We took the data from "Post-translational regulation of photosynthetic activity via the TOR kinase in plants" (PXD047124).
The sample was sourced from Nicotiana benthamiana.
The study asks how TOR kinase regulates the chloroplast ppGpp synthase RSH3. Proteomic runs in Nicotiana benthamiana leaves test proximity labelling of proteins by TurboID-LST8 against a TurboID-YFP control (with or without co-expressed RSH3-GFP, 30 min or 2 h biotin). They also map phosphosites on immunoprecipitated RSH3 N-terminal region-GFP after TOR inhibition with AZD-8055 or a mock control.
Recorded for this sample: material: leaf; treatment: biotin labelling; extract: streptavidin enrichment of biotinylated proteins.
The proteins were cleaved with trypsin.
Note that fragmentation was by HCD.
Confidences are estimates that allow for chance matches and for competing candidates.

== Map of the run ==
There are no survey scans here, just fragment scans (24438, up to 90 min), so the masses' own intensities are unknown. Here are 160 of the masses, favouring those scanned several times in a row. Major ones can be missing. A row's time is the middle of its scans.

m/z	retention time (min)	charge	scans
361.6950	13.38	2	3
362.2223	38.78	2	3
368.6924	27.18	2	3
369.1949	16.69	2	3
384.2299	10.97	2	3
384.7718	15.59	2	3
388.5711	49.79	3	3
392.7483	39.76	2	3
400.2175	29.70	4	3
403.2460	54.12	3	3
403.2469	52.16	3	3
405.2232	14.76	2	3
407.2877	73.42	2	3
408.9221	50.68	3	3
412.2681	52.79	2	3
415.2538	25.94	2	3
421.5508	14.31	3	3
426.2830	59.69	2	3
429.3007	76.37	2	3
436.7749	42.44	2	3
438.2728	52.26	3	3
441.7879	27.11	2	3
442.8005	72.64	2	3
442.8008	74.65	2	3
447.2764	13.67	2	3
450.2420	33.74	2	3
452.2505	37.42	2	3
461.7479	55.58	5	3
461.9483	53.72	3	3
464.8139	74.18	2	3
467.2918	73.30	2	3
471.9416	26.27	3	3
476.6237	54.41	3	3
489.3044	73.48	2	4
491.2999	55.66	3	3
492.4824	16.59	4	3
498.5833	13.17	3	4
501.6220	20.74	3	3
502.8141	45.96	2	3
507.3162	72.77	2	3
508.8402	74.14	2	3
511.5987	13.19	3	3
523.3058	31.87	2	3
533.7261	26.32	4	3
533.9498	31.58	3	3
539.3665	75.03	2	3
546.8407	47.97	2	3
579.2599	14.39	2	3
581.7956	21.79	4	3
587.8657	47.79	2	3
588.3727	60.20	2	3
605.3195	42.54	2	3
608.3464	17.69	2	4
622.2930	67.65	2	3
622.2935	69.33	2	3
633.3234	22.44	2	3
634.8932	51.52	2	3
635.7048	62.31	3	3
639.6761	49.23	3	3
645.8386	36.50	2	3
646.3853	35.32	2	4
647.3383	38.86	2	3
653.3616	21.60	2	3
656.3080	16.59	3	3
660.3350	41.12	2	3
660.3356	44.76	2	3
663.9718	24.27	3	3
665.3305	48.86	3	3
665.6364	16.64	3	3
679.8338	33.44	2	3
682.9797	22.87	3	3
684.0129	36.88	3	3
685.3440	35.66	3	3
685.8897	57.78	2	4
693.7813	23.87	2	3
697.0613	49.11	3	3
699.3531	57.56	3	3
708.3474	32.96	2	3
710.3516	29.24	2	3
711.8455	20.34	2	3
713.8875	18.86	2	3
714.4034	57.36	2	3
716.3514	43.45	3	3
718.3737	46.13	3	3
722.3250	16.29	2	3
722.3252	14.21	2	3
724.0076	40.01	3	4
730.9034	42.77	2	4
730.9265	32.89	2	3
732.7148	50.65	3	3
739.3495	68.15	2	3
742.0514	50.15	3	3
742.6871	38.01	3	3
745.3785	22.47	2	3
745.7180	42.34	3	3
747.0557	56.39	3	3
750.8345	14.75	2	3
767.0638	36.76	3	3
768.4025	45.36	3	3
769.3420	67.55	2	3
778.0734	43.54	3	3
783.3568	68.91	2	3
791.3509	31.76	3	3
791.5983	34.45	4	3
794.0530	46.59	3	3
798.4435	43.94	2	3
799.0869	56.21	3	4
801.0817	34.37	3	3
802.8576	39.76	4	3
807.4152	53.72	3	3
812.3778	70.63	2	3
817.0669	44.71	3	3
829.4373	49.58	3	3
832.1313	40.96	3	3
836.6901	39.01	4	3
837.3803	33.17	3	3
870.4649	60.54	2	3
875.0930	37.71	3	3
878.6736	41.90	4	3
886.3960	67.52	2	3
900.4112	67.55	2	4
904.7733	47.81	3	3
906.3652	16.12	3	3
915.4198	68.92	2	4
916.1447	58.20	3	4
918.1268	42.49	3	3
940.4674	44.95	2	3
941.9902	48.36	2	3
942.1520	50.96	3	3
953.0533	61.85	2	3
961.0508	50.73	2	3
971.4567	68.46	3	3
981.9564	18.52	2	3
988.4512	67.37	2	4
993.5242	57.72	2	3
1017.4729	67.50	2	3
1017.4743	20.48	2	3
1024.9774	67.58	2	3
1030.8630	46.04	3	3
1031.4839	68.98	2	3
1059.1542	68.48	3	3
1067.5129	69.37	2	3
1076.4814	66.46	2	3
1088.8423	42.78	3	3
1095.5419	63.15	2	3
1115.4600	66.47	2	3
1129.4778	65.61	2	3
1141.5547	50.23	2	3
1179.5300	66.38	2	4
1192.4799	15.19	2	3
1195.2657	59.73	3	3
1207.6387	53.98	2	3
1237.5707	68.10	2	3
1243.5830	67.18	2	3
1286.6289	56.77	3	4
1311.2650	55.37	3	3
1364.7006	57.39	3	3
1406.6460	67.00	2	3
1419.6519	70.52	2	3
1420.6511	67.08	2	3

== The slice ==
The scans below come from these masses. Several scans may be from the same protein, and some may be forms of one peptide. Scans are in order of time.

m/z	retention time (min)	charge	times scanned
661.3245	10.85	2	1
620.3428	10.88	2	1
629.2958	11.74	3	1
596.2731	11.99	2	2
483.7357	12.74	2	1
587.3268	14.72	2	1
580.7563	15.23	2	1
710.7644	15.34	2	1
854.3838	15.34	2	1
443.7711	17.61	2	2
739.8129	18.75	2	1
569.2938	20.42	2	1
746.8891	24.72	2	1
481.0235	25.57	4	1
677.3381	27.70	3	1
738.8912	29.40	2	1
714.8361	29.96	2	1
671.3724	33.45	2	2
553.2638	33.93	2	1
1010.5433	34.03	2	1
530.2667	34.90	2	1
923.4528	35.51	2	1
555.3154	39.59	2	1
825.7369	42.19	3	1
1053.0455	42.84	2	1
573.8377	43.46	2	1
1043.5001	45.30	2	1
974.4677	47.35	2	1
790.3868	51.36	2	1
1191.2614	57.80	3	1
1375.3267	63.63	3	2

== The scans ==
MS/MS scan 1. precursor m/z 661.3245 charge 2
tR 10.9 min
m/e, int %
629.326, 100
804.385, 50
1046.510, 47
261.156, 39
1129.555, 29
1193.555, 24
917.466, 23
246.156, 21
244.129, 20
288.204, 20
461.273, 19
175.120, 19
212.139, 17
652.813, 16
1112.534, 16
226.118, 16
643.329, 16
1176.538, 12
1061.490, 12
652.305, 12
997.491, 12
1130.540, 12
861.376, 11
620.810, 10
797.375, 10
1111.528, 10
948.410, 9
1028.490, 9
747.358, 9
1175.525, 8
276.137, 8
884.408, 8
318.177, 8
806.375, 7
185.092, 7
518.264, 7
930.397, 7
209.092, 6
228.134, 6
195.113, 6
What each peak is:
ion	m/z
b2-CH4SO	212.14
int LN	228.13
y2-NH3	244.13
y2	261.16
b2	276.14
y4	461.27
b4	518.26
prec-CH4SO++	629.33
prec-NH3++	652.81
y7	747.36
b8-CH4SO	797.38
y8	804.39
b8	861.38
b9-CH4SO	884.41
y9	917.47
b9-H2O	930.40
b9	948.41
b10-CH4SO	997.49
y10-H2O	1028.49
y10	1046.51
b10	1061.49
y11-CH4SO	1129.56
b11	1175.53
y11	1193.56
Candidates:
#1 KM(+15.99)ELGGNDSLNK: 99%
Source protein: Probable ADP-ribosylation factor GTPase-activating protein AGD6 (LOC107818571, A0A1S4CG53, Nicotiana tabacum)

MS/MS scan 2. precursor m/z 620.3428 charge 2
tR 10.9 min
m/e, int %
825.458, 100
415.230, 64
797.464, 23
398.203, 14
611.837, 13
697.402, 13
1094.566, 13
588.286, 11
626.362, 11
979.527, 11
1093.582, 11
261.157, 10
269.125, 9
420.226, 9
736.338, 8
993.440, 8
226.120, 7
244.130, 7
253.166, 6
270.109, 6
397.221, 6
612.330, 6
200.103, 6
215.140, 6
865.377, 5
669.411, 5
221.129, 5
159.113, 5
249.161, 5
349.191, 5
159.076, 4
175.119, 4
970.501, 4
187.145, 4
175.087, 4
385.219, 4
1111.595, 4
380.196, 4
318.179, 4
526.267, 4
What each peak is:
ion	m/z
int QA	200.10
int QP	226.12
y2-NH3	244.13
b2-NH3	253.17
y2	261.16
int PGN	269.13
y3	318.18
b3	385.22
y4-H2O	397.22
y4-NH3	398.20
y4	415.23
y5-NH3	526.27
prec-NH3++	611.84
b5	626.36
b6	697.40
a7	797.46
b7	825.46
y9	970.50
b9	979.53
b10	1093.58
Candidates:
#1 LRDLQAQPGNK: 99%
Source protein: Probable ADP-ribosylation factor GTPase-activating protein AGD6 (LOC107818571, A0A1S4CG53, Nicotiana tabacum)

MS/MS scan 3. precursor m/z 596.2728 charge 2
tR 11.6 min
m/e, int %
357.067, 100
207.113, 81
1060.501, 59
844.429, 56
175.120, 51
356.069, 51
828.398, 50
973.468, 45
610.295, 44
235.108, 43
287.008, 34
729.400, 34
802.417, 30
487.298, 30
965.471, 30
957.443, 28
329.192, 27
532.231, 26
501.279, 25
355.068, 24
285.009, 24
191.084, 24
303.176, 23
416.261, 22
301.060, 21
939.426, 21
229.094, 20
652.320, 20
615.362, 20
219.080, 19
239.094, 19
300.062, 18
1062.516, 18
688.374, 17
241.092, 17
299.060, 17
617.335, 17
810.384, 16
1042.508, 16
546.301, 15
What each peak is:
ion	m/z
y1	175.12
a2	191.08
b2	219.08
y2	303.18
y3	416.26
y4	487.30
y5	615.36
y6	729.40
y7	844.43
y8	973.47
y9	1060.50
Candidates:
#1 MSEDNQALQR: 99%
Source protein: Protein IQ-DOMAIN 1-like isoform X1 (LOC104215442, A0A1U7VMG3, Nicotiana sylvestris)

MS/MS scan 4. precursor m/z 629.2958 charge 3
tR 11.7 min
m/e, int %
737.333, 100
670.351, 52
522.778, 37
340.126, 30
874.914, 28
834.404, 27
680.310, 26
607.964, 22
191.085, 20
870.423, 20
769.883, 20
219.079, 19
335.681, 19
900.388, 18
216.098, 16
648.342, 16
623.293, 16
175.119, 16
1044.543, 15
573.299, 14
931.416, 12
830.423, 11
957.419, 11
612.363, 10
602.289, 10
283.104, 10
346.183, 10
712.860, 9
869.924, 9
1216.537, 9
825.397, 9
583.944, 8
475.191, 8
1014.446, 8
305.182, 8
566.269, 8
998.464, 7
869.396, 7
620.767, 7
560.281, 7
What each peak is:
ion	m/z
a2	191.09
b2	219.08
y7++	335.68
y6	573.30
prec-CH4SO+++	607.96
prec-H2O+++	623.29
y13++	648.34
y7	670.35
y14++	712.86
y15++	769.88
y16-H2O++	825.40
y16++	834.40
y17++	869.92
b11	1216.54
Candidates:
#1 M(+15.99)AENESRPDGLPPSQGGK: 90%
Source protein: Probable ADP-ribosylation factor GTPase-activating protein AGD6 (LOC107818571, A0A1S4CG53, Nicotiana tabacum)

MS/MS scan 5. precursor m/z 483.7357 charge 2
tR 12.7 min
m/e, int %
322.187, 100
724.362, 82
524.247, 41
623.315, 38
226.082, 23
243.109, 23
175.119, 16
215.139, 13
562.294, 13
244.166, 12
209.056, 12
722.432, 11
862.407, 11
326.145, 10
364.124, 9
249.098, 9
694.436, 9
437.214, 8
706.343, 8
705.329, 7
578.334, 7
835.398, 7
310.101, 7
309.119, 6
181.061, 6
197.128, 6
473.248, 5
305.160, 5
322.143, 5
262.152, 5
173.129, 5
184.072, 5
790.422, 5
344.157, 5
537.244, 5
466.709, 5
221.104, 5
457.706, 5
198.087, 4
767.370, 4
What each peak is:
ion	m/z
y1	175.12
b2-NH3	226.08
b2	243.11
y2-NH3	305.16
y2	322.19
b3-H2O	326.15
b3	344.16
y3	437.21
y4	524.25
y5	623.32
y6	724.36
y7-NH3	835.40
Candidates:
#1 NQTVSDFR: 99%
Source protein: a variant or close relative of Probable ADP-ribosylation factor GTPase-activating protein AGD6 (LOC107818571, A0A1S4CG53, Nicotiana tabacum)

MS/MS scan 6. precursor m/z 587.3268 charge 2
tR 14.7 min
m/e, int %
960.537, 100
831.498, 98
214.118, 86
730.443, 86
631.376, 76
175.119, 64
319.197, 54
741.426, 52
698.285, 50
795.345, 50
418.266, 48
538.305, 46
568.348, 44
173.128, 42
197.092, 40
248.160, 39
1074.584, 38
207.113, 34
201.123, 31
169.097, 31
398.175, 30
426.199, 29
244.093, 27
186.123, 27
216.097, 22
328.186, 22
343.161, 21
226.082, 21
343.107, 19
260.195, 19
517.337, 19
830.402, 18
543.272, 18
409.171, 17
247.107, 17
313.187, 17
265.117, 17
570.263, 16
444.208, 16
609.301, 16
What each peak is:
ion	m/z
int TV-CO	173.13
a2	186.12
b2-NH3	197.09
int TV	201.12
b2	214.12
int NE-CO	216.10
int NE-H2O	226.08
int NE	244.09
y2	248.16
int VNV	313.19
y3	319.20
b3	343.16
y4	418.27
b4-H2O	426.20
b4	444.21
y5	517.34
b5	543.27
y6	631.38
y7	730.44
y8	831.50
y9	960.54
y10	1074.58
Candidates:
#1 VNETVNVVATK: 70%
#2 VNETVNVVTAK: 25%
Source protein: a variant or close relative of Probable ADP-ribosylation factor GTPase-activating protein AGD6 (LOC107818571, A0A1S4CG53, Nicotiana tabacum), if the peptide is right

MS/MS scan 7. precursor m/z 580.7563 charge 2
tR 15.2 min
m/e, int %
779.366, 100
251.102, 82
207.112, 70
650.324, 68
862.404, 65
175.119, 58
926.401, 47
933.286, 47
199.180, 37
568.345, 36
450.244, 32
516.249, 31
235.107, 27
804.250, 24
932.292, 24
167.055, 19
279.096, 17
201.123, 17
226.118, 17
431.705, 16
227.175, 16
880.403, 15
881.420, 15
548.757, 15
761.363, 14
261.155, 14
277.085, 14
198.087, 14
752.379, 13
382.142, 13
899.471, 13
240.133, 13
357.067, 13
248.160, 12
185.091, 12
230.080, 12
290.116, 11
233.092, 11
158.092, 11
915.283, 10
What each peak is:
ion	m/z
y1-NH3	158.09
y1	175.12
a2	207.11
b2	235.11
int M(+15.99)E	277.09
b3	382.14
y3	450.24
prec-CH4SO++	548.76
y5	650.32
y6-H2O	761.36
y6	779.37
y7-CH4SO	862.40
y7	926.40
Candidates:
#1 AYM(+15.99)EAEFQR: 99%
Source protein: V-type proton ATPase subunit G 1 (VATG1, O82702, Nicotiana tabacum) (or a close relative)

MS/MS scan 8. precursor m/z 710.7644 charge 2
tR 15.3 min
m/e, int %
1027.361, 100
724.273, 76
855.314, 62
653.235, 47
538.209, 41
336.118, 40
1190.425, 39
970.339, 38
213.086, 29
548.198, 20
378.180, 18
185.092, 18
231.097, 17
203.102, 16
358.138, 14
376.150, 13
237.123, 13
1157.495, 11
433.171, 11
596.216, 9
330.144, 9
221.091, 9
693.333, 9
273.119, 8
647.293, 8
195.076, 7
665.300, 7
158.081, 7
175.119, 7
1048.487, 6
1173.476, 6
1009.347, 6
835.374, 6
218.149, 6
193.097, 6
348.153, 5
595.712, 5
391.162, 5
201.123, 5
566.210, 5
What each peak is:
ion	m/z
int YG-CO	193.10
a2	203.10
b2-H2O	213.09
int YG	221.09
b2	231.10
int YGD	336.12
b3-H2O	376.15
b4-H2O	433.17
a5	538.21
b5-H2O	548.20
b5	566.21
y10++	595.71
y4	596.22
y5	653.24
y6	724.27
y7	855.31
y8	970.34
y9-H2O	1009.35
y9	1027.36
y10	1190.43
Candidates:
#1 ETYGDMAGC(+57.02)C(+57.02)EK: 75%
#2 anything else: 25%

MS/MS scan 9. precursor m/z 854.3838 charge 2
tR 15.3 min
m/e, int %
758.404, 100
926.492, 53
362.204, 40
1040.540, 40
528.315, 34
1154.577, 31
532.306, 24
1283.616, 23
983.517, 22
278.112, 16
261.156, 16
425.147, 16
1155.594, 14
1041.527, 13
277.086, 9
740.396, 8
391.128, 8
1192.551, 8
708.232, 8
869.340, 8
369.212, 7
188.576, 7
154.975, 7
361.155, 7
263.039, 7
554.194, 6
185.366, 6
What each peak is:
ion	m/z
y2	261.16
int M(+15.99)E	277.09
b2	278.11
y3	362.20
int NM(+15.99)E	391.13
b3	425.15
y5	532.31
b4	554.19
b6-NH3	708.23
y7-H2O	740.40
y7	758.40
y9	926.49
y10	983.52
y11	1040.54
y12	1154.58
y13	1283.62
Candidates:
#1 YNM(+15.99)ENGGPAPEGITNK: 99%
Source protein: Phosphoglucomutase, cytoplasmic (LOC107832007, A0AC58TWF4, Nicotiana tabacum)

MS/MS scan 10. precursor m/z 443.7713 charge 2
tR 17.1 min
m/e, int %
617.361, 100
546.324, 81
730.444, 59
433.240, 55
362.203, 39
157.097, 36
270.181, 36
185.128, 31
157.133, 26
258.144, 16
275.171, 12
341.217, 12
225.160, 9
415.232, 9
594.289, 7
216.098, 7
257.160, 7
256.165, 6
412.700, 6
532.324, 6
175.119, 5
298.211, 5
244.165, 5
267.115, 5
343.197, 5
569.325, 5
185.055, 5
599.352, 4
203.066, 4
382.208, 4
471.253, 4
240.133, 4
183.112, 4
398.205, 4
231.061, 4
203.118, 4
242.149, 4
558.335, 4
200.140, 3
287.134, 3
What each peak is:
ion	m/z
b2	157.10
int LA-CO	157.13
int LA	185.13
int SQ	216.10
int AIA	256.17
y2-H2O	257.16
y2-NH3	258.14
b3	270.18
y2	275.17
int ASQ	287.13
int LAI	298.21
b4	341.22
int AIAS	343.20
y3	362.20
y4-H2O	415.23
y4	433.24
y5	546.32
y6-H2O	599.35
y6	617.36
y7	730.44
Candidates:
#1 GVLAIASQK: 50%
#2 GVLALASQK: 50%
Source protein: Probable ADP-ribosylation factor GTPase-activating protein AGD6 (LOC107818571, A0A1S4CG53, Nicotiana tabacum)

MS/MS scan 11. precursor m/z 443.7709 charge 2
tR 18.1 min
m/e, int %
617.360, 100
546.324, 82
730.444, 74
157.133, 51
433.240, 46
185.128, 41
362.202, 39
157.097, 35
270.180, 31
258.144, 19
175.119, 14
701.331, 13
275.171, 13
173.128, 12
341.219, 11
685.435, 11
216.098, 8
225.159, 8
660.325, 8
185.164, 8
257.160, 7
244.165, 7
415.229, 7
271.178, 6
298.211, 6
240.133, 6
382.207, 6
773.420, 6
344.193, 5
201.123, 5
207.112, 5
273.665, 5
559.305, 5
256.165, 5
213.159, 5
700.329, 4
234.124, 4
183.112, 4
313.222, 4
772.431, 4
What each peak is:
ion	m/z
b2	157.10
int LA-CO	157.13
int LA	185.13
int VL-CO	185.16
int VL	213.16
int SQ	216.10
int AIA	256.17
y2-H2O	257.16
y2-NH3	258.14
b3	270.18
y5++	273.67
y2	275.17
int LAI	298.21
a4	313.22
b4	341.22
y3-H2O	344.19
y3	362.20
y4-H2O	415.23
y4	433.24
y5	546.32
y6	617.36
y7	730.44
Candidates:
#1 GVLAIASQK: 50%
#2 GVLALASQK: 50%
Source protein: Probable ADP-ribosylation factor GTPase-activating protein AGD6 (LOC107818571, A0A1S4CG53, Nicotiana tabacum)

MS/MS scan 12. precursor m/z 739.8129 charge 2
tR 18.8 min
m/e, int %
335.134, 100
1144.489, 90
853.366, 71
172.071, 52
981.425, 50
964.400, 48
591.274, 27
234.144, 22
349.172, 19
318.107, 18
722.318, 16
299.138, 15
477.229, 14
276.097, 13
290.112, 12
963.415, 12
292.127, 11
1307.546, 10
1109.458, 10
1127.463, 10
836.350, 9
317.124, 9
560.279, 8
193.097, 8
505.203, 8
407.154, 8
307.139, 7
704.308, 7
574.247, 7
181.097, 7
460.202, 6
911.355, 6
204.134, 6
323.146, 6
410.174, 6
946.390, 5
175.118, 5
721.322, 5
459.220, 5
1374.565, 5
What each peak is:
ion	m/z
b2	172.07
y2	234.14
int YQ	292.13
a3	307.14
b3-H2O	317.12
b3-NH3	318.11
b3	335.13
y3	349.17
int YQD	407.15
y4-H2O	459.22
y4-NH3	460.20
y4	477.23
int QDFN	505.20
y5-NH3	574.25
y5	591.27
y7	853.37
y8-H2O	963.42
y8-NH3	964.40
y8	981.43
y9-NH3	1127.46
y9	1144.49
y10	1307.55
Candidates:
#1 NGYYQDFNQDSK: 99%
Source protein: Probable ADP-ribosylation factor GTPase-activating protein AGD6 (LOC107818571, A0A1S4CG53, Nicotiana tabacum)

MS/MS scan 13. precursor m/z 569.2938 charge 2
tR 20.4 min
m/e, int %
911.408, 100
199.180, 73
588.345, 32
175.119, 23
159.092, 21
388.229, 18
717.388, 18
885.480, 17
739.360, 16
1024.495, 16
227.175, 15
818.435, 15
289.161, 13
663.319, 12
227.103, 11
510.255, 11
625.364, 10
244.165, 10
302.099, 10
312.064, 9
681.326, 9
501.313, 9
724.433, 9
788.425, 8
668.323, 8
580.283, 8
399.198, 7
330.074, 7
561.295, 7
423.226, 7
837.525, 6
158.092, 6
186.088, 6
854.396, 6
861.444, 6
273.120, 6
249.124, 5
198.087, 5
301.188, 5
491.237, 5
What each peak is:
ion	m/z
a2	199.18
b2	227.18
y3	423.23
y4	510.26
y6	668.32
y7	739.36
y9	911.41
y10	1024.50
Candidates:
#1 LIGDASASFEK: 50%
#2 LLGDASASFEK: 50%
Source protein: fumarate hydratase (LOC104227687, A0A1U7WUB3, Nicotiana sylvestris)

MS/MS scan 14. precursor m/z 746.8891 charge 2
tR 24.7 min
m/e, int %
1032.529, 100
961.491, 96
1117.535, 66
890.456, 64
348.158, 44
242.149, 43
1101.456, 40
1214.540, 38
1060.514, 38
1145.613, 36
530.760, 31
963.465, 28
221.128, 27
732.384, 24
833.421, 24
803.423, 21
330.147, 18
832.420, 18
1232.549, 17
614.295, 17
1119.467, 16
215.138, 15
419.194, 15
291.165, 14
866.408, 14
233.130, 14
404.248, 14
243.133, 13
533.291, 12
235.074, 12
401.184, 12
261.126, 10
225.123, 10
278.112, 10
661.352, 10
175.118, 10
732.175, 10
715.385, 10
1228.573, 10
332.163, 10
What each peak is:
ion	m/z
int EL-CO	215.14
int EL-H2O	225.12
int M(+15.99)I-CO	233.13
int SM(+15.99)	235.07
int EL	243.13
int M(+15.99)I	261.13
y3	291.17
b3-H2O	330.15
int M(+15.99)IA	332.16
b3	348.16
y4	404.25
int SM(+15.99)IA	419.19
y5	533.29
y6	661.35
y7	732.38
y8	803.42
b9	832.42
y9	890.46
y10	961.49
y11	1032.53
y12	1145.61
Candidates:
#1 LSM(+15.99)IAASAAQELGSK: 99%
Source protein: a variant or close relative of Probable ADP-ribosylation factor GTPase-activating protein AGD6 (LOC107818571, A0A1S4CG53, Nicotiana tabacum)

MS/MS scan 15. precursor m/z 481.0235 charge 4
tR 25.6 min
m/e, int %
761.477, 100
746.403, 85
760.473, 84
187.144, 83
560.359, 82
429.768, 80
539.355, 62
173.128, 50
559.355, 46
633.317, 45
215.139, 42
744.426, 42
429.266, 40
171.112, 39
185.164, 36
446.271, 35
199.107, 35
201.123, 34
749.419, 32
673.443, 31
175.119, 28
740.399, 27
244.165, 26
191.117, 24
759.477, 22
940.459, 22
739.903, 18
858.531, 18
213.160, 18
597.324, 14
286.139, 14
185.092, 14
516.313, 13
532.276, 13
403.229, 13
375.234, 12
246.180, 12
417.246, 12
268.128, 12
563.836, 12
What each peak is:
ion	m/z
y3++	173.13
y2	246.18
y5	539.36
b13++	739.90
b13++ iso1	740.40
Candidates:
#1 IQSLAEGKPWRDPPVVK picked at isotope +1: 35%
#2 anything else: 65%
Source protein: Probable ADP-ribosylation factor GTPase-activating protein AGD6 (LOC107818571, A0A1S4CG53, Nicotiana tabacum), if the peptide is right

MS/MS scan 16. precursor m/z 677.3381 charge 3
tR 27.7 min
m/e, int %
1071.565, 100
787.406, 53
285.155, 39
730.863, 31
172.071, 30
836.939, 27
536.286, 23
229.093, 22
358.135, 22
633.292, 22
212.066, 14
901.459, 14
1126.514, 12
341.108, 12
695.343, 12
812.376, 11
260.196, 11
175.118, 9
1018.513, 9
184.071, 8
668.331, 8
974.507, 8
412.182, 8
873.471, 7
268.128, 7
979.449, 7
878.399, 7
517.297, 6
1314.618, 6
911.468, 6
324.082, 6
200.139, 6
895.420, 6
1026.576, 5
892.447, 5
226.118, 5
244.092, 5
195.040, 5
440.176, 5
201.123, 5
What each peak is:
ion	m/z
b2-NH3	212.07
b2	229.09
int NE	244.09
y2	260.20
b3-NH3	341.11
b3	358.14
b4-NH3	440.18
y5	517.30
y12++	695.34
y13++	730.86
y14++	787.41
y15++	836.94
y16-H2O++	892.45
y16++	901.46
y9	1018.51
Candidates:
#1 NNEVLAEEITERDEGALK: 90%
Source protein: Nucleosome assembly protein 1;3 (NAP1;3, Q70Z17, Nicotiana tabacum)

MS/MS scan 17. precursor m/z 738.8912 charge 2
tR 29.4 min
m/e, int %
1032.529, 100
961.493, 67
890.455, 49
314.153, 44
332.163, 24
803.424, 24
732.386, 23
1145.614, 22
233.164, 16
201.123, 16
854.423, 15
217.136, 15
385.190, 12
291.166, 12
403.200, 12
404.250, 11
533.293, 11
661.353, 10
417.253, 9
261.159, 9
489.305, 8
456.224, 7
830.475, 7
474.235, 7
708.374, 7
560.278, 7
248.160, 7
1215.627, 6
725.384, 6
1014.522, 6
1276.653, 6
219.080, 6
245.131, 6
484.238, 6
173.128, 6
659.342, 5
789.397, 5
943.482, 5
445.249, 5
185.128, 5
Compared with scan 14, the neutral mass is about 16.00 Da lighter. Recurring here: scan 14's y5, y6, y7, y8, y9, y10, y11 and y12. Shifted by that mass: scan 14's b3 to 332.16.
What each peak is:
ion	m/z
a2	173.13
int IA	185.13
b2	201.12
int MI-CO	217.14
int SM	219.08
int MI	245.13
y3	291.17
b3-H2O	314.15
b3	332.16
int SMIA	403.20
y4	404.25
a4	417.25
b4	445.25
y5	533.29
y6	661.35
y7	732.39
y8	803.42
y9	890.46
y10-H2O	943.48
y10	961.49
y11-H2O	1014.52
y11	1032.53
y12	1145.61
y13	1276.65
Candidates:
#1 LSMIAASAAQELGSK: 99%
Source protein: a variant or close relative of Probable ADP-ribosylation factor GTPase-activating protein AGD6 (LOC107818571, A0A1S4CG53, Nicotiana tabacum)

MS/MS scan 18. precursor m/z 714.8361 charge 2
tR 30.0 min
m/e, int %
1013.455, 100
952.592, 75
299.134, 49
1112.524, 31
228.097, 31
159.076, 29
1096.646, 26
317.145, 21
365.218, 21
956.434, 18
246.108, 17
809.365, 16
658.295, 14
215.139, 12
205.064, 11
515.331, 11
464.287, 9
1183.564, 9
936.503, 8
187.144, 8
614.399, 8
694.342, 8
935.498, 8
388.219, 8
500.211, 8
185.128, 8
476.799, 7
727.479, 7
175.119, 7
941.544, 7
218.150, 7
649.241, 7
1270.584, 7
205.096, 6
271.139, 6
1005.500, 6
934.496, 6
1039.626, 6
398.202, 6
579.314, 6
What each peak is:
ion	m/z
b2	159.08
int GF	205.10
y2	218.15
b3-H2O	228.10
b3	246.11
b4-H2O	299.13
b4	317.15
y3	365.22
b5-H2O	398.20
y4	464.29
y5	579.31
y6	694.34
y7	809.37
y8	956.43
y9	1013.46
y10	1112.52
y11	1183.56
y12	1270.58
Candidates:
#1 SASAVGFDDDVFAK: 99%
Source protein: Auxilin-related protein 2-like (LOC104246575, A0A1U7YPC3, Nicotiana sylvestris)

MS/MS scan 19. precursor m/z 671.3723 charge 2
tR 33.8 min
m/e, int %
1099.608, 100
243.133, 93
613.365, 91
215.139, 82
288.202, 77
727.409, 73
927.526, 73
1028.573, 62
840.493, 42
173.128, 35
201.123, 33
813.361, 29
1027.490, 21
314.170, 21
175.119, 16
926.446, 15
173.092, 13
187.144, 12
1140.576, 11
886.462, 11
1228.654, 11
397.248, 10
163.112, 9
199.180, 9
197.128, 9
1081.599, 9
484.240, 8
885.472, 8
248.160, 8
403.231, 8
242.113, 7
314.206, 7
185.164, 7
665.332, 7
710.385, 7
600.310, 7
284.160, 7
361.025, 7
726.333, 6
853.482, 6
What each peak is:
ion	m/z
int AT	173.09
y1	175.12
a2	215.14
b2	243.13
y2	288.20
b3	314.17
y3	403.23
b5-H2O	484.24
y5	613.37
y6-NH3	710.39
y6	727.41
y7	840.49
y8	927.53
y9	1028.57
y10-H2O	1081.60
y10	1099.61
y11	1228.65
Candidates:
#1 LEATSLNPLDLR: 99%
Source protein: Quinone-oxidoreductase homolog, chloroplastic (LOC104229587, A0A1U7X255, Nicotiana sylvestris)
Likely interfering peptide: SLLTISSEFDTK/2 at m/z 670.85, with b2 201.12, y2 248.16, b3 314.21, y6 726.33, y7 813.36, y8 926.45, y9 1027.49, y10 1140.58

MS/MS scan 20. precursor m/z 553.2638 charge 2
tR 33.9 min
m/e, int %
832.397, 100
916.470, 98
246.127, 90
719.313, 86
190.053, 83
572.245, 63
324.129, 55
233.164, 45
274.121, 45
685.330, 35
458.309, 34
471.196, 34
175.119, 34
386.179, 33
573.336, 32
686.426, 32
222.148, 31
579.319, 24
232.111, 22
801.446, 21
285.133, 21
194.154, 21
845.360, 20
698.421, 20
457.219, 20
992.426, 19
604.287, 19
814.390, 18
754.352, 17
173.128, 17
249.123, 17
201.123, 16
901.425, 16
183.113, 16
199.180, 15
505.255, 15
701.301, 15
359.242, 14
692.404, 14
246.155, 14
What each peak is:
ion	m/z
y1	175.12
b1	190.05
y2	246.16
y3	359.24
y4	458.31
y5	573.34
y6	686.43
y7	801.45
y8	916.47
Candidates:
#1 (+42.01)-M(+15.99)DDLDVLAR: 99%
Source protein: Auxilin-related protein 2-like (LOC104246575, A0A1U7YPC3, Nicotiana sylvestris)

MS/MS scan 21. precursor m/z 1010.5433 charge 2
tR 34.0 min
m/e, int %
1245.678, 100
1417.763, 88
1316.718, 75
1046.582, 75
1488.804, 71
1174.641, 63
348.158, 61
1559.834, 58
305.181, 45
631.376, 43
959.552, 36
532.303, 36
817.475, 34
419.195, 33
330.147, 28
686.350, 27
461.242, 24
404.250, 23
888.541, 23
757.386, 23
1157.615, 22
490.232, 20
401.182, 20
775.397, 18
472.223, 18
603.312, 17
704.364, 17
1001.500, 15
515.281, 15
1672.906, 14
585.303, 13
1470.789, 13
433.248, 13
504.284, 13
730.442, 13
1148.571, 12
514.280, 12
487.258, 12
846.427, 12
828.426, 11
What each peak is:
ion	m/z
y3	305.18
y4	404.25
y5-NH3	515.28
y5	532.30
y6	631.38
b7-H2O	686.35
b7	704.36
y7	730.44
b8-H2O	757.39
b8	775.40
y8	817.48
b9-H2O	828.43
y10	959.55
y11	1046.58
y12-NH3	1157.62
y12	1174.64
y13	1245.68
y14	1316.72
Candidates:
#1 LSMIATSAAQSAASVVQVGTK: 70%
#2 LSMIASTAAQSAASVVQVGTK: 30%
Source protein: Probable ADP-ribosylation factor GTPase-activating protein AGD6 (LOC107818571, A0A1S4CG53, Nicotiana tabacum), if the peptide is right

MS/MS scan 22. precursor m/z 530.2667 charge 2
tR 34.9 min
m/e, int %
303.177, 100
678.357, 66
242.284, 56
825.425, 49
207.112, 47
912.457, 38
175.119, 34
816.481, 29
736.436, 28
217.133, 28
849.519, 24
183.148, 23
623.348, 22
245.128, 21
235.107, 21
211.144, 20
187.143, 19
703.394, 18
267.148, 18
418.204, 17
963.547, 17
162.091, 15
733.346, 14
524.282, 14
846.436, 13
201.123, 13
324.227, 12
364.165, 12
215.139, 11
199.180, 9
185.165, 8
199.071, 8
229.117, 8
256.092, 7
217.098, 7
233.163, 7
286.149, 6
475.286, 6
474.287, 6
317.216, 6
What each peak is:
ion	m/z
y1	175.12
int ID-CO	201.12
a2	207.11
b2-H2O	217.10
int ID	229.12
b2	235.11
y2-NH3	286.15
y2	303.18
b3-H2O	364.17
y3	418.20
y5	678.36
y6	825.43
y7	912.46
Candidates:
#1 FSFFIDQR: 99%
Source protein: Cationic amino acid transporter 2, vacuolar-like (LOC104241404, A0A1U7XRE0, Nicotiana sylvestris)

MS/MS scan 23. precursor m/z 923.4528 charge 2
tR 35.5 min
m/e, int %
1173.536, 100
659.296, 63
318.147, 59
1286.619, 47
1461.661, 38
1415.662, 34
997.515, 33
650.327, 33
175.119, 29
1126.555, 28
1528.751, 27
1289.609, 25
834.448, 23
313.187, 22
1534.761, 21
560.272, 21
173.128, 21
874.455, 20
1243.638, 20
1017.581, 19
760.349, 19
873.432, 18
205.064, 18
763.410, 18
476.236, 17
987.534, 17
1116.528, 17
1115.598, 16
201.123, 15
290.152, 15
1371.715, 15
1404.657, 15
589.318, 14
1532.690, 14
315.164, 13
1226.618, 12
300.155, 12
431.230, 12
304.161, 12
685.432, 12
What each peak is:
ion	m/z
y1	175.12
b2	205.06
a3	290.15
int EIG	300.16
y2	304.16
b3	318.15
b4	431.23
b5	560.27
y5	659.30
y6	760.35
y7	873.43
y9	1116.53
y10	1173.54
y11	1286.62
y12	1415.66
y13	1528.75
Candidates:
#1 M(+15.99)GLLEIGNELTPEEER: 99%
Source protein: a variant or close relative of Phospholipid-transporting ATPase (LOC104227922, A0A1U7WIX8, Nicotiana sylvestris)

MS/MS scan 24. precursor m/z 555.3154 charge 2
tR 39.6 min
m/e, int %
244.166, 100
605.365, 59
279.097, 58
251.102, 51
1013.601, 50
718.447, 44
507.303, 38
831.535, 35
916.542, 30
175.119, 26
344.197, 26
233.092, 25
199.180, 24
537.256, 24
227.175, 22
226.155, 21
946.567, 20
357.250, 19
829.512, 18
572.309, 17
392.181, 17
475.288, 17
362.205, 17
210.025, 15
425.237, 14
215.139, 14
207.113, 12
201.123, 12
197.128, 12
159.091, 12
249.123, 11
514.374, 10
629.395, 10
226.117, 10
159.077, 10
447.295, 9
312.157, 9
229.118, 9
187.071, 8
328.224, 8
What each peak is:
ion	m/z
int IT-H2O	197.13
int II-CO	199.18
int DI-CO	201.12
int IT	215.14
y2-H2O	226.16
int II	227.18
int DI	229.12
y2	244.17
int TF	249.12
a2	251.10
b2	279.10
int IIT	328.22
int ITF-H2O	344.20
y3	357.25
int ITF	362.21
b3	392.18
int IITF	475.29
y5	605.37
y6	718.45
y7	831.54
y8	946.57
Candidates:
#1 YDIITFLPK: 99%
Source protein: Phospholipid-transporting ATPase (LOC104227922, A0A1U7WIX8, Nicotiana sylvestris)

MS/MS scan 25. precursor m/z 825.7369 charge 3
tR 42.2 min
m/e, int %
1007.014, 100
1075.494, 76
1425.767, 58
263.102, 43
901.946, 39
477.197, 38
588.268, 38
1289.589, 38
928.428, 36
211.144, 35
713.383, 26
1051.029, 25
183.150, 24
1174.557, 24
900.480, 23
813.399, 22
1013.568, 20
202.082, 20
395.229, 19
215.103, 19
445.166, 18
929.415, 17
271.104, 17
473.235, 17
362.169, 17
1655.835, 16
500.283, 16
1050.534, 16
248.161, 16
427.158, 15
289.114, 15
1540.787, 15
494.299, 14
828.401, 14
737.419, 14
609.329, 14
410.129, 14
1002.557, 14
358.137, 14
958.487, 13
What each peak is:
ion	m/z
int PL-CO	183.15
int SN	202.08
int PL	211.14
int DV	215.10
y2	248.16
int FD	263.10
b3-H2O	271.10
b3	289.11
b4-H2O	358.14
int DVF	362.17
y3	395.23
b5-H2O	445.17
y4	494.30
int PLFDD	588.27
y5	609.33
y12++	713.38
y6	737.42
y7	900.48
y15++	901.95
y16++	958.49
y17++	1007.01
y8	1013.57
y18++	1050.53
y18++ iso1	1051.03
y12	1425.77
y13	1540.79
y14	1655.84
Candidates:
#1 SSNSSPLFDDPDSLLYKDVFTK: 99%
Source protein: Auxilin-related protein 2-like (LOC104246575, A0A1U7YPC3, Nicotiana sylvestris)

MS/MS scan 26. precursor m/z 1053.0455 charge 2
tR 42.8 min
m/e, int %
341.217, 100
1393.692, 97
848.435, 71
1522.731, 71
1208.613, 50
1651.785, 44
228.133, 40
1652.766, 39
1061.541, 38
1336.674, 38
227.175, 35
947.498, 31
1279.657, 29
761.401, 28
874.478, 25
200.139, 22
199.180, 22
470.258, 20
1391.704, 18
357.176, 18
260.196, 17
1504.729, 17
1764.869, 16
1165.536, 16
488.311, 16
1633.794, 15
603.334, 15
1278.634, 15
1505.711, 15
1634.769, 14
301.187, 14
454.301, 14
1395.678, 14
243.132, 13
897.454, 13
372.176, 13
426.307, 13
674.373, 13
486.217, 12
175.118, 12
What each peak is:
ion	m/z
a2	199.18
int LN-CO	200.14
b2	227.18
int LN	228.13
int LE	243.13
y2	260.20
b3	341.22
int NLE	357.18
int LEE	372.18
a4	426.31
b4	454.30
int LNLE	470.26
int NLEE	486.22
y4	488.31
y5	603.33
y6	674.37
y7	761.40
y8	848.44
b9	897.45
y9	947.50
y10	1061.54
y11	1208.61
y12	1279.66
y13	1336.67
y14	1393.69
y15-H2O	1504.73
y15-NH3	1505.71
y15	1522.73
y16-NH3	1634.77
y16	1651.79
y17	1764.87
Candidates:
#1 ILNLEEGGAFNVSSADDILK: 75%
#2 anything else: 25%

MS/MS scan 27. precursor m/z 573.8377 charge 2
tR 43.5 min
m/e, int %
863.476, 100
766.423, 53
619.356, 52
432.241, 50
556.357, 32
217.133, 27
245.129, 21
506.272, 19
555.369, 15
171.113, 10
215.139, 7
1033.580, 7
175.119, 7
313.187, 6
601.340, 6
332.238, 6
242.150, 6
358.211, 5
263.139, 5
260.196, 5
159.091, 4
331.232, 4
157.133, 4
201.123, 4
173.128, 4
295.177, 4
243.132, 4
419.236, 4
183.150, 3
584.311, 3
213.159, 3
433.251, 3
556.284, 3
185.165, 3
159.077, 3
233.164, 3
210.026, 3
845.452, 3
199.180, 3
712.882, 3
What each peak is:
ion	m/z
b2	171.11
int IS-CO	173.13
int IS	201.12
y2-H2O	245.13
y2	263.14
int IPF	358.21
y3	419.24
y7++	432.24
y4	506.27
y5-H2O	601.34
y5	619.36
y6	766.42
y7	863.48
y9	1033.58
Candidates:
#1 IGIPFISRPF: 99%
Source protein: PI-PLC X-box domain-containing protein DDB_G0293730-like (LOC104245107, A0A1U7Y790, Nicotiana sylvestris)

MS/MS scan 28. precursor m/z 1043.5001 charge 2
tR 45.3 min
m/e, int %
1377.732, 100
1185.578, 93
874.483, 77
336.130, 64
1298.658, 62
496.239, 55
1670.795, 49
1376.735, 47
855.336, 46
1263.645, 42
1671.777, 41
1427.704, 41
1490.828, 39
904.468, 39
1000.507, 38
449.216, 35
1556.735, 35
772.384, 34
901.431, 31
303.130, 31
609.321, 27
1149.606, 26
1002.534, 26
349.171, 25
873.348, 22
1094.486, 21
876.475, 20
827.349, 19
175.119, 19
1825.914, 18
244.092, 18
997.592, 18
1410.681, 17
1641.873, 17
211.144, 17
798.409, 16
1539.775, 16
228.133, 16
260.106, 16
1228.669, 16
What each peak is:
ion	m/z
b3	303.13
y3	349.17
y4	496.24
y5	609.32
y6	772.38
b8	901.43
y8	1000.51
b11	1185.58
y11	1298.66
y12-NH3	1410.68
y12	1427.70
y13	1556.74
y14	1670.80
Candidates:
#1 TSNLNEELGQVEYIFSDK: 99%
Source protein: Phospholipid-transporting ATPase (LOC104227922, A0A1U7WIX8, Nicotiana sylvestris)

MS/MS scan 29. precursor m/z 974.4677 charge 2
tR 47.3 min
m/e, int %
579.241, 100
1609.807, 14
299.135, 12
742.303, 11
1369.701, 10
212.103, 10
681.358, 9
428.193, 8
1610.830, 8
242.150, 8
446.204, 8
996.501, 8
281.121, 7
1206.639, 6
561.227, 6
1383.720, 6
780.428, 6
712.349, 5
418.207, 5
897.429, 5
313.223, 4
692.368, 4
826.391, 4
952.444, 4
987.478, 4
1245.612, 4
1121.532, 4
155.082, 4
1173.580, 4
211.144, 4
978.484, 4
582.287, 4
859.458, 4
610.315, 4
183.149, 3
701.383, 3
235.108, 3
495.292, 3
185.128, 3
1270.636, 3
What each peak is:
ion	m/z
int GP	155.08
int PL-CO	183.15
int PL	211.14
int GGP	212.10
int SF	235.11
int PGGS	299.14
int PGGSF	446.20
b6	495.29
y6-H2O	561.23
y6	579.24
b8	681.36
y7	742.30
b9	780.43
y9	952.44
b11-H2O	978.48
b11	996.50
b13	1206.64
b14	1369.70
Candidates:
#1 VAGGPLGEVTDPLYPGGSFD: 90%
Source protein: Chlorophyll a-b binding protein 7, chloroplastic (CAB7, P27491, Nicotiana tabacum)

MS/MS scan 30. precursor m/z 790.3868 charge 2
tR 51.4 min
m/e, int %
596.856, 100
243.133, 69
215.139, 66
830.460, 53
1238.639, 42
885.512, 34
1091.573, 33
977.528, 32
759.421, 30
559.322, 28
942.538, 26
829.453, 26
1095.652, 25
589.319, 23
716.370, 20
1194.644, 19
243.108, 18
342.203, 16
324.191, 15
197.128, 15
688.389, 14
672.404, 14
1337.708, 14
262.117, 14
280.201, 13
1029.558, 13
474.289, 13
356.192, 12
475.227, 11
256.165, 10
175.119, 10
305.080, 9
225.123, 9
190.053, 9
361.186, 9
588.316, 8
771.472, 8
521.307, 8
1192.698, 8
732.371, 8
What each peak is: none
Candidates: none found
Part of the spectrum fits: EIVFNFAAVDVLDK/2 at m/z 790.42, with b2 243.13, b3 342.20, y4 474.29, y5 589.32, y6 688.39, y7 759.42, y8 830.46, y9 977.53, y10 1091.57, y11 1238.64, y12 1337.71

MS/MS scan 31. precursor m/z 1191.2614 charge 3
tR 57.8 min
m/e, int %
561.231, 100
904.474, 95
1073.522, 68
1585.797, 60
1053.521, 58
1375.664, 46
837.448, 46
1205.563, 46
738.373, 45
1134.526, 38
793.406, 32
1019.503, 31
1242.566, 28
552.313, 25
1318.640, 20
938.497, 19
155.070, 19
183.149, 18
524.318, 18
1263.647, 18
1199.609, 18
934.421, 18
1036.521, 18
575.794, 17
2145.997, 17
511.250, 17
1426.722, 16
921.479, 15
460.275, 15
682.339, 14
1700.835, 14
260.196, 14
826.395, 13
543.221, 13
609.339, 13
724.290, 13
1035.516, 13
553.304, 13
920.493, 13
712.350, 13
What each peak is:
ion	m/z
y2	260.20
y4	460.28
a6	524.32
b6	552.31
int PGGSFD	561.23
b7	609.34
b8	738.37
y15++	793.41
b9	837.45
y8	904.47
b10-H2O	920.49
b10	938.50
y9	1019.50
b11-H2O	1035.52
b11	1053.52
y21++	1073.52
y10	1134.53
y11	1205.56
b13	1263.65
y12	1318.64
y13	1375.66
b14	1426.72
y15	1585.80
y16	1700.84
y21	2146.00
Candidates:
#1 (+57.02)-VAGGPLGEVTDPLYPGGSFDPLGLADDPEAFAELK: 35%
#2 anything else: 65%
Source protein: Chlorophyll a-b binding protein 7, chloroplastic (CAB7, P27491, Nicotiana tabacum), if the peptide is right

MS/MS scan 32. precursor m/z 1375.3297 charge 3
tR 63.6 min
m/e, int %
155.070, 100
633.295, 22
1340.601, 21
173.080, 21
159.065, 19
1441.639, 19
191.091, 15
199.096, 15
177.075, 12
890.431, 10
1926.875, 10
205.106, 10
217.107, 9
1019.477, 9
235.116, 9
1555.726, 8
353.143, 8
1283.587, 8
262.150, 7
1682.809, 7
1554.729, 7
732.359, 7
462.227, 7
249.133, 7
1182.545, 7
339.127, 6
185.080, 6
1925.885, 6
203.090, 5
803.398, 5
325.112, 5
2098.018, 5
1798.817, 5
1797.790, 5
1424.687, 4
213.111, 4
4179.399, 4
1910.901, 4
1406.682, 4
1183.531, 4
What each peak is: none
Candidates: no confident match

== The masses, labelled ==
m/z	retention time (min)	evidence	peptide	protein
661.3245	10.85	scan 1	KM(+15.99)ELGGNDSLNK	Probable ADP-ribosylation factor GTPase-activating protein AGD6 (A0A1S4CG53)
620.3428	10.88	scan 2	LRDLQAQPGNK	Probable ADP-ribosylation factor GTPase-activating protein AGD6 (A0A1S4CG53)
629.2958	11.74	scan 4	M(+15.99)AENESRPDGLPPSQGGK	Probable ADP-ribosylation factor GTPase-activating protein AGD6 (A0A1S4CG53)
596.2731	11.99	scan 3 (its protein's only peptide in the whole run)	MSEDNQALQR	Protein IQ-DOMAIN 1-like isoform X1 (A0A1U7VMG3) (rests on one peptide)
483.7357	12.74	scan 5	NQTVSDFR	a variant or close relative of Probable ADP-ribosylation factor GTPase-activating protein AGD6 (A0A1S4CG53)
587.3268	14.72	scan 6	VNETVNVVATK (uncertain)	a variant or close relative of Probable ADP-ribosylation factor GTPase-activating protein AGD6 (A0A1S4CG53), if the peptide is right
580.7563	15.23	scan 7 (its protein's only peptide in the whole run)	AYM(+15.99)EAEFQR	VATG1 (or a close relative) (rests on one peptide)
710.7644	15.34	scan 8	ETYGDMAGC(+57.02)C(+57.02)EK (uncertain)	-
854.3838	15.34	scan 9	YNM(+15.99)ENGGPAPEGITNK	Phosphoglucomutase, cytoplasmic (A0AC58TWF4)
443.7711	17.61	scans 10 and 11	GVLAIASQK (I or L uncertain)	Probable ADP-ribosylation factor GTPase-activating protein AGD6 (A0A1S4CG53)
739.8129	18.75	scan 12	NGYYQDFNQDSK	Probable ADP-ribosylation factor GTPase-activating protein AGD6 (A0A1S4CG53)
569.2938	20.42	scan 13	LIGDASASFEK (I or L uncertain)	fumarate hydratase (A0A1U7WUB3)
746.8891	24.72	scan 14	LSM(+15.99)IAASAAQELGSK	a variant or close relative of Probable ADP-ribosylation factor GTPase-activating protein AGD6 (A0A1S4CG53)
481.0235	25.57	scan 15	IQSLAEGKPWRDPPVVK picked at isotope +1 (only a guess)	Probable ADP-ribosylation factor GTPase-activating protein AGD6 (A0A1S4CG53), if the peptide is right
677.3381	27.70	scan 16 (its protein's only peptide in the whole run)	NNEVLAEEITERDEGALK	NAP1;3 (rests on one peptide)
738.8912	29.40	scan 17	LSMIAASAAQELGSK	a variant or close relative of Probable ADP-ribosylation factor GTPase-activating protein AGD6 (A0A1S4CG53)
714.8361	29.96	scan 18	SASAVGFDDDVFAK	Auxilin-related protein 2-like (A0A1U7YPC3)
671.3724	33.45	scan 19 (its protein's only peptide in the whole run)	LEATSLNPLDLR	Quinone-oxidoreductase homolog, chloroplastic (A0A1U7X255) (rests on one peptide)
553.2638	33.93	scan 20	(+42.01)-M(+15.99)DDLDVLAR	Auxilin-related protein 2-like (A0A1U7YPC3)
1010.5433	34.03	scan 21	LSMIATSAAQSAASVVQVGTK (uncertain)	Probable ADP-ribosylation factor GTPase-activating protein AGD6 (A0A1S4CG53), if the peptide is right
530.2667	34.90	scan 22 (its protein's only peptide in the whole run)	FSFFIDQR	Cationic amino acid transporter 2, vacuolar-like (A0A1U7XRE0) (rests on one peptide)
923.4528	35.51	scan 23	M(+15.99)GLLEIGNELTPEEER	a variant or close relative of Phospholipid-transporting ATPase (A0A1U7WIX8)
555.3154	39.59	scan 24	YDIITFLPK	Phospholipid-transporting ATPase (A0A1U7WIX8)
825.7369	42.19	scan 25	SSNSSPLFDDPDSLLYKDVFTK	Auxilin-related protein 2-like (A0A1U7YPC3)
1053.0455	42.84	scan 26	ILNLEEGGAFNVSSADDILK (uncertain)	-
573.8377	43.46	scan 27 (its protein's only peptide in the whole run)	IGIPFISRPF	PI-PLC X-box domain-containing protein DDB_G0293730-like (A0A1U7Y790) (rests on one peptide)
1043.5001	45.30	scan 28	TSNLNEELGQVEYIFSDK	Phospholipid-transporting ATPase (A0A1U7WIX8)
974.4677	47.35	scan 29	VAGGPLGEVTDPLYPGGSFD	CAB7
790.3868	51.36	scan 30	unassigned	-
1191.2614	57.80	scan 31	(+57.02)-VAGGPLGEVTDPLYPGGSFDPLGLADDPEAFAELK (only a guess)	CAB7, if the peptide is right
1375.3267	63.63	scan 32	unassigned	-

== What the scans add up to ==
- Scans 1, 2, 4, 5, 10, 11, 12, 14 and 17: 7 peptides of Probable ADP-ribosylation factor GTPase-activating protein AGD6 (LOC107818571, A0A1S4CG53, Nicotiana tabacum) or of its close relatives. Scans 6, 15 and 21 may belong here too.
- Scans 18, 20 and 25: 3 peptides of Auxilin-related protein 2-like (LOC104246575, A0A1U7YPC3, Nicotiana sylvestris). These scans cover residues 1-9, 36-57 and 124-137 of its 958 residues.
- Scans 23, 24 and 28: 3 peptides of Phospholipid-transporting ATPase (LOC104227922, A0A1U7WIX8, Nicotiana sylvestris) or of its close relatives.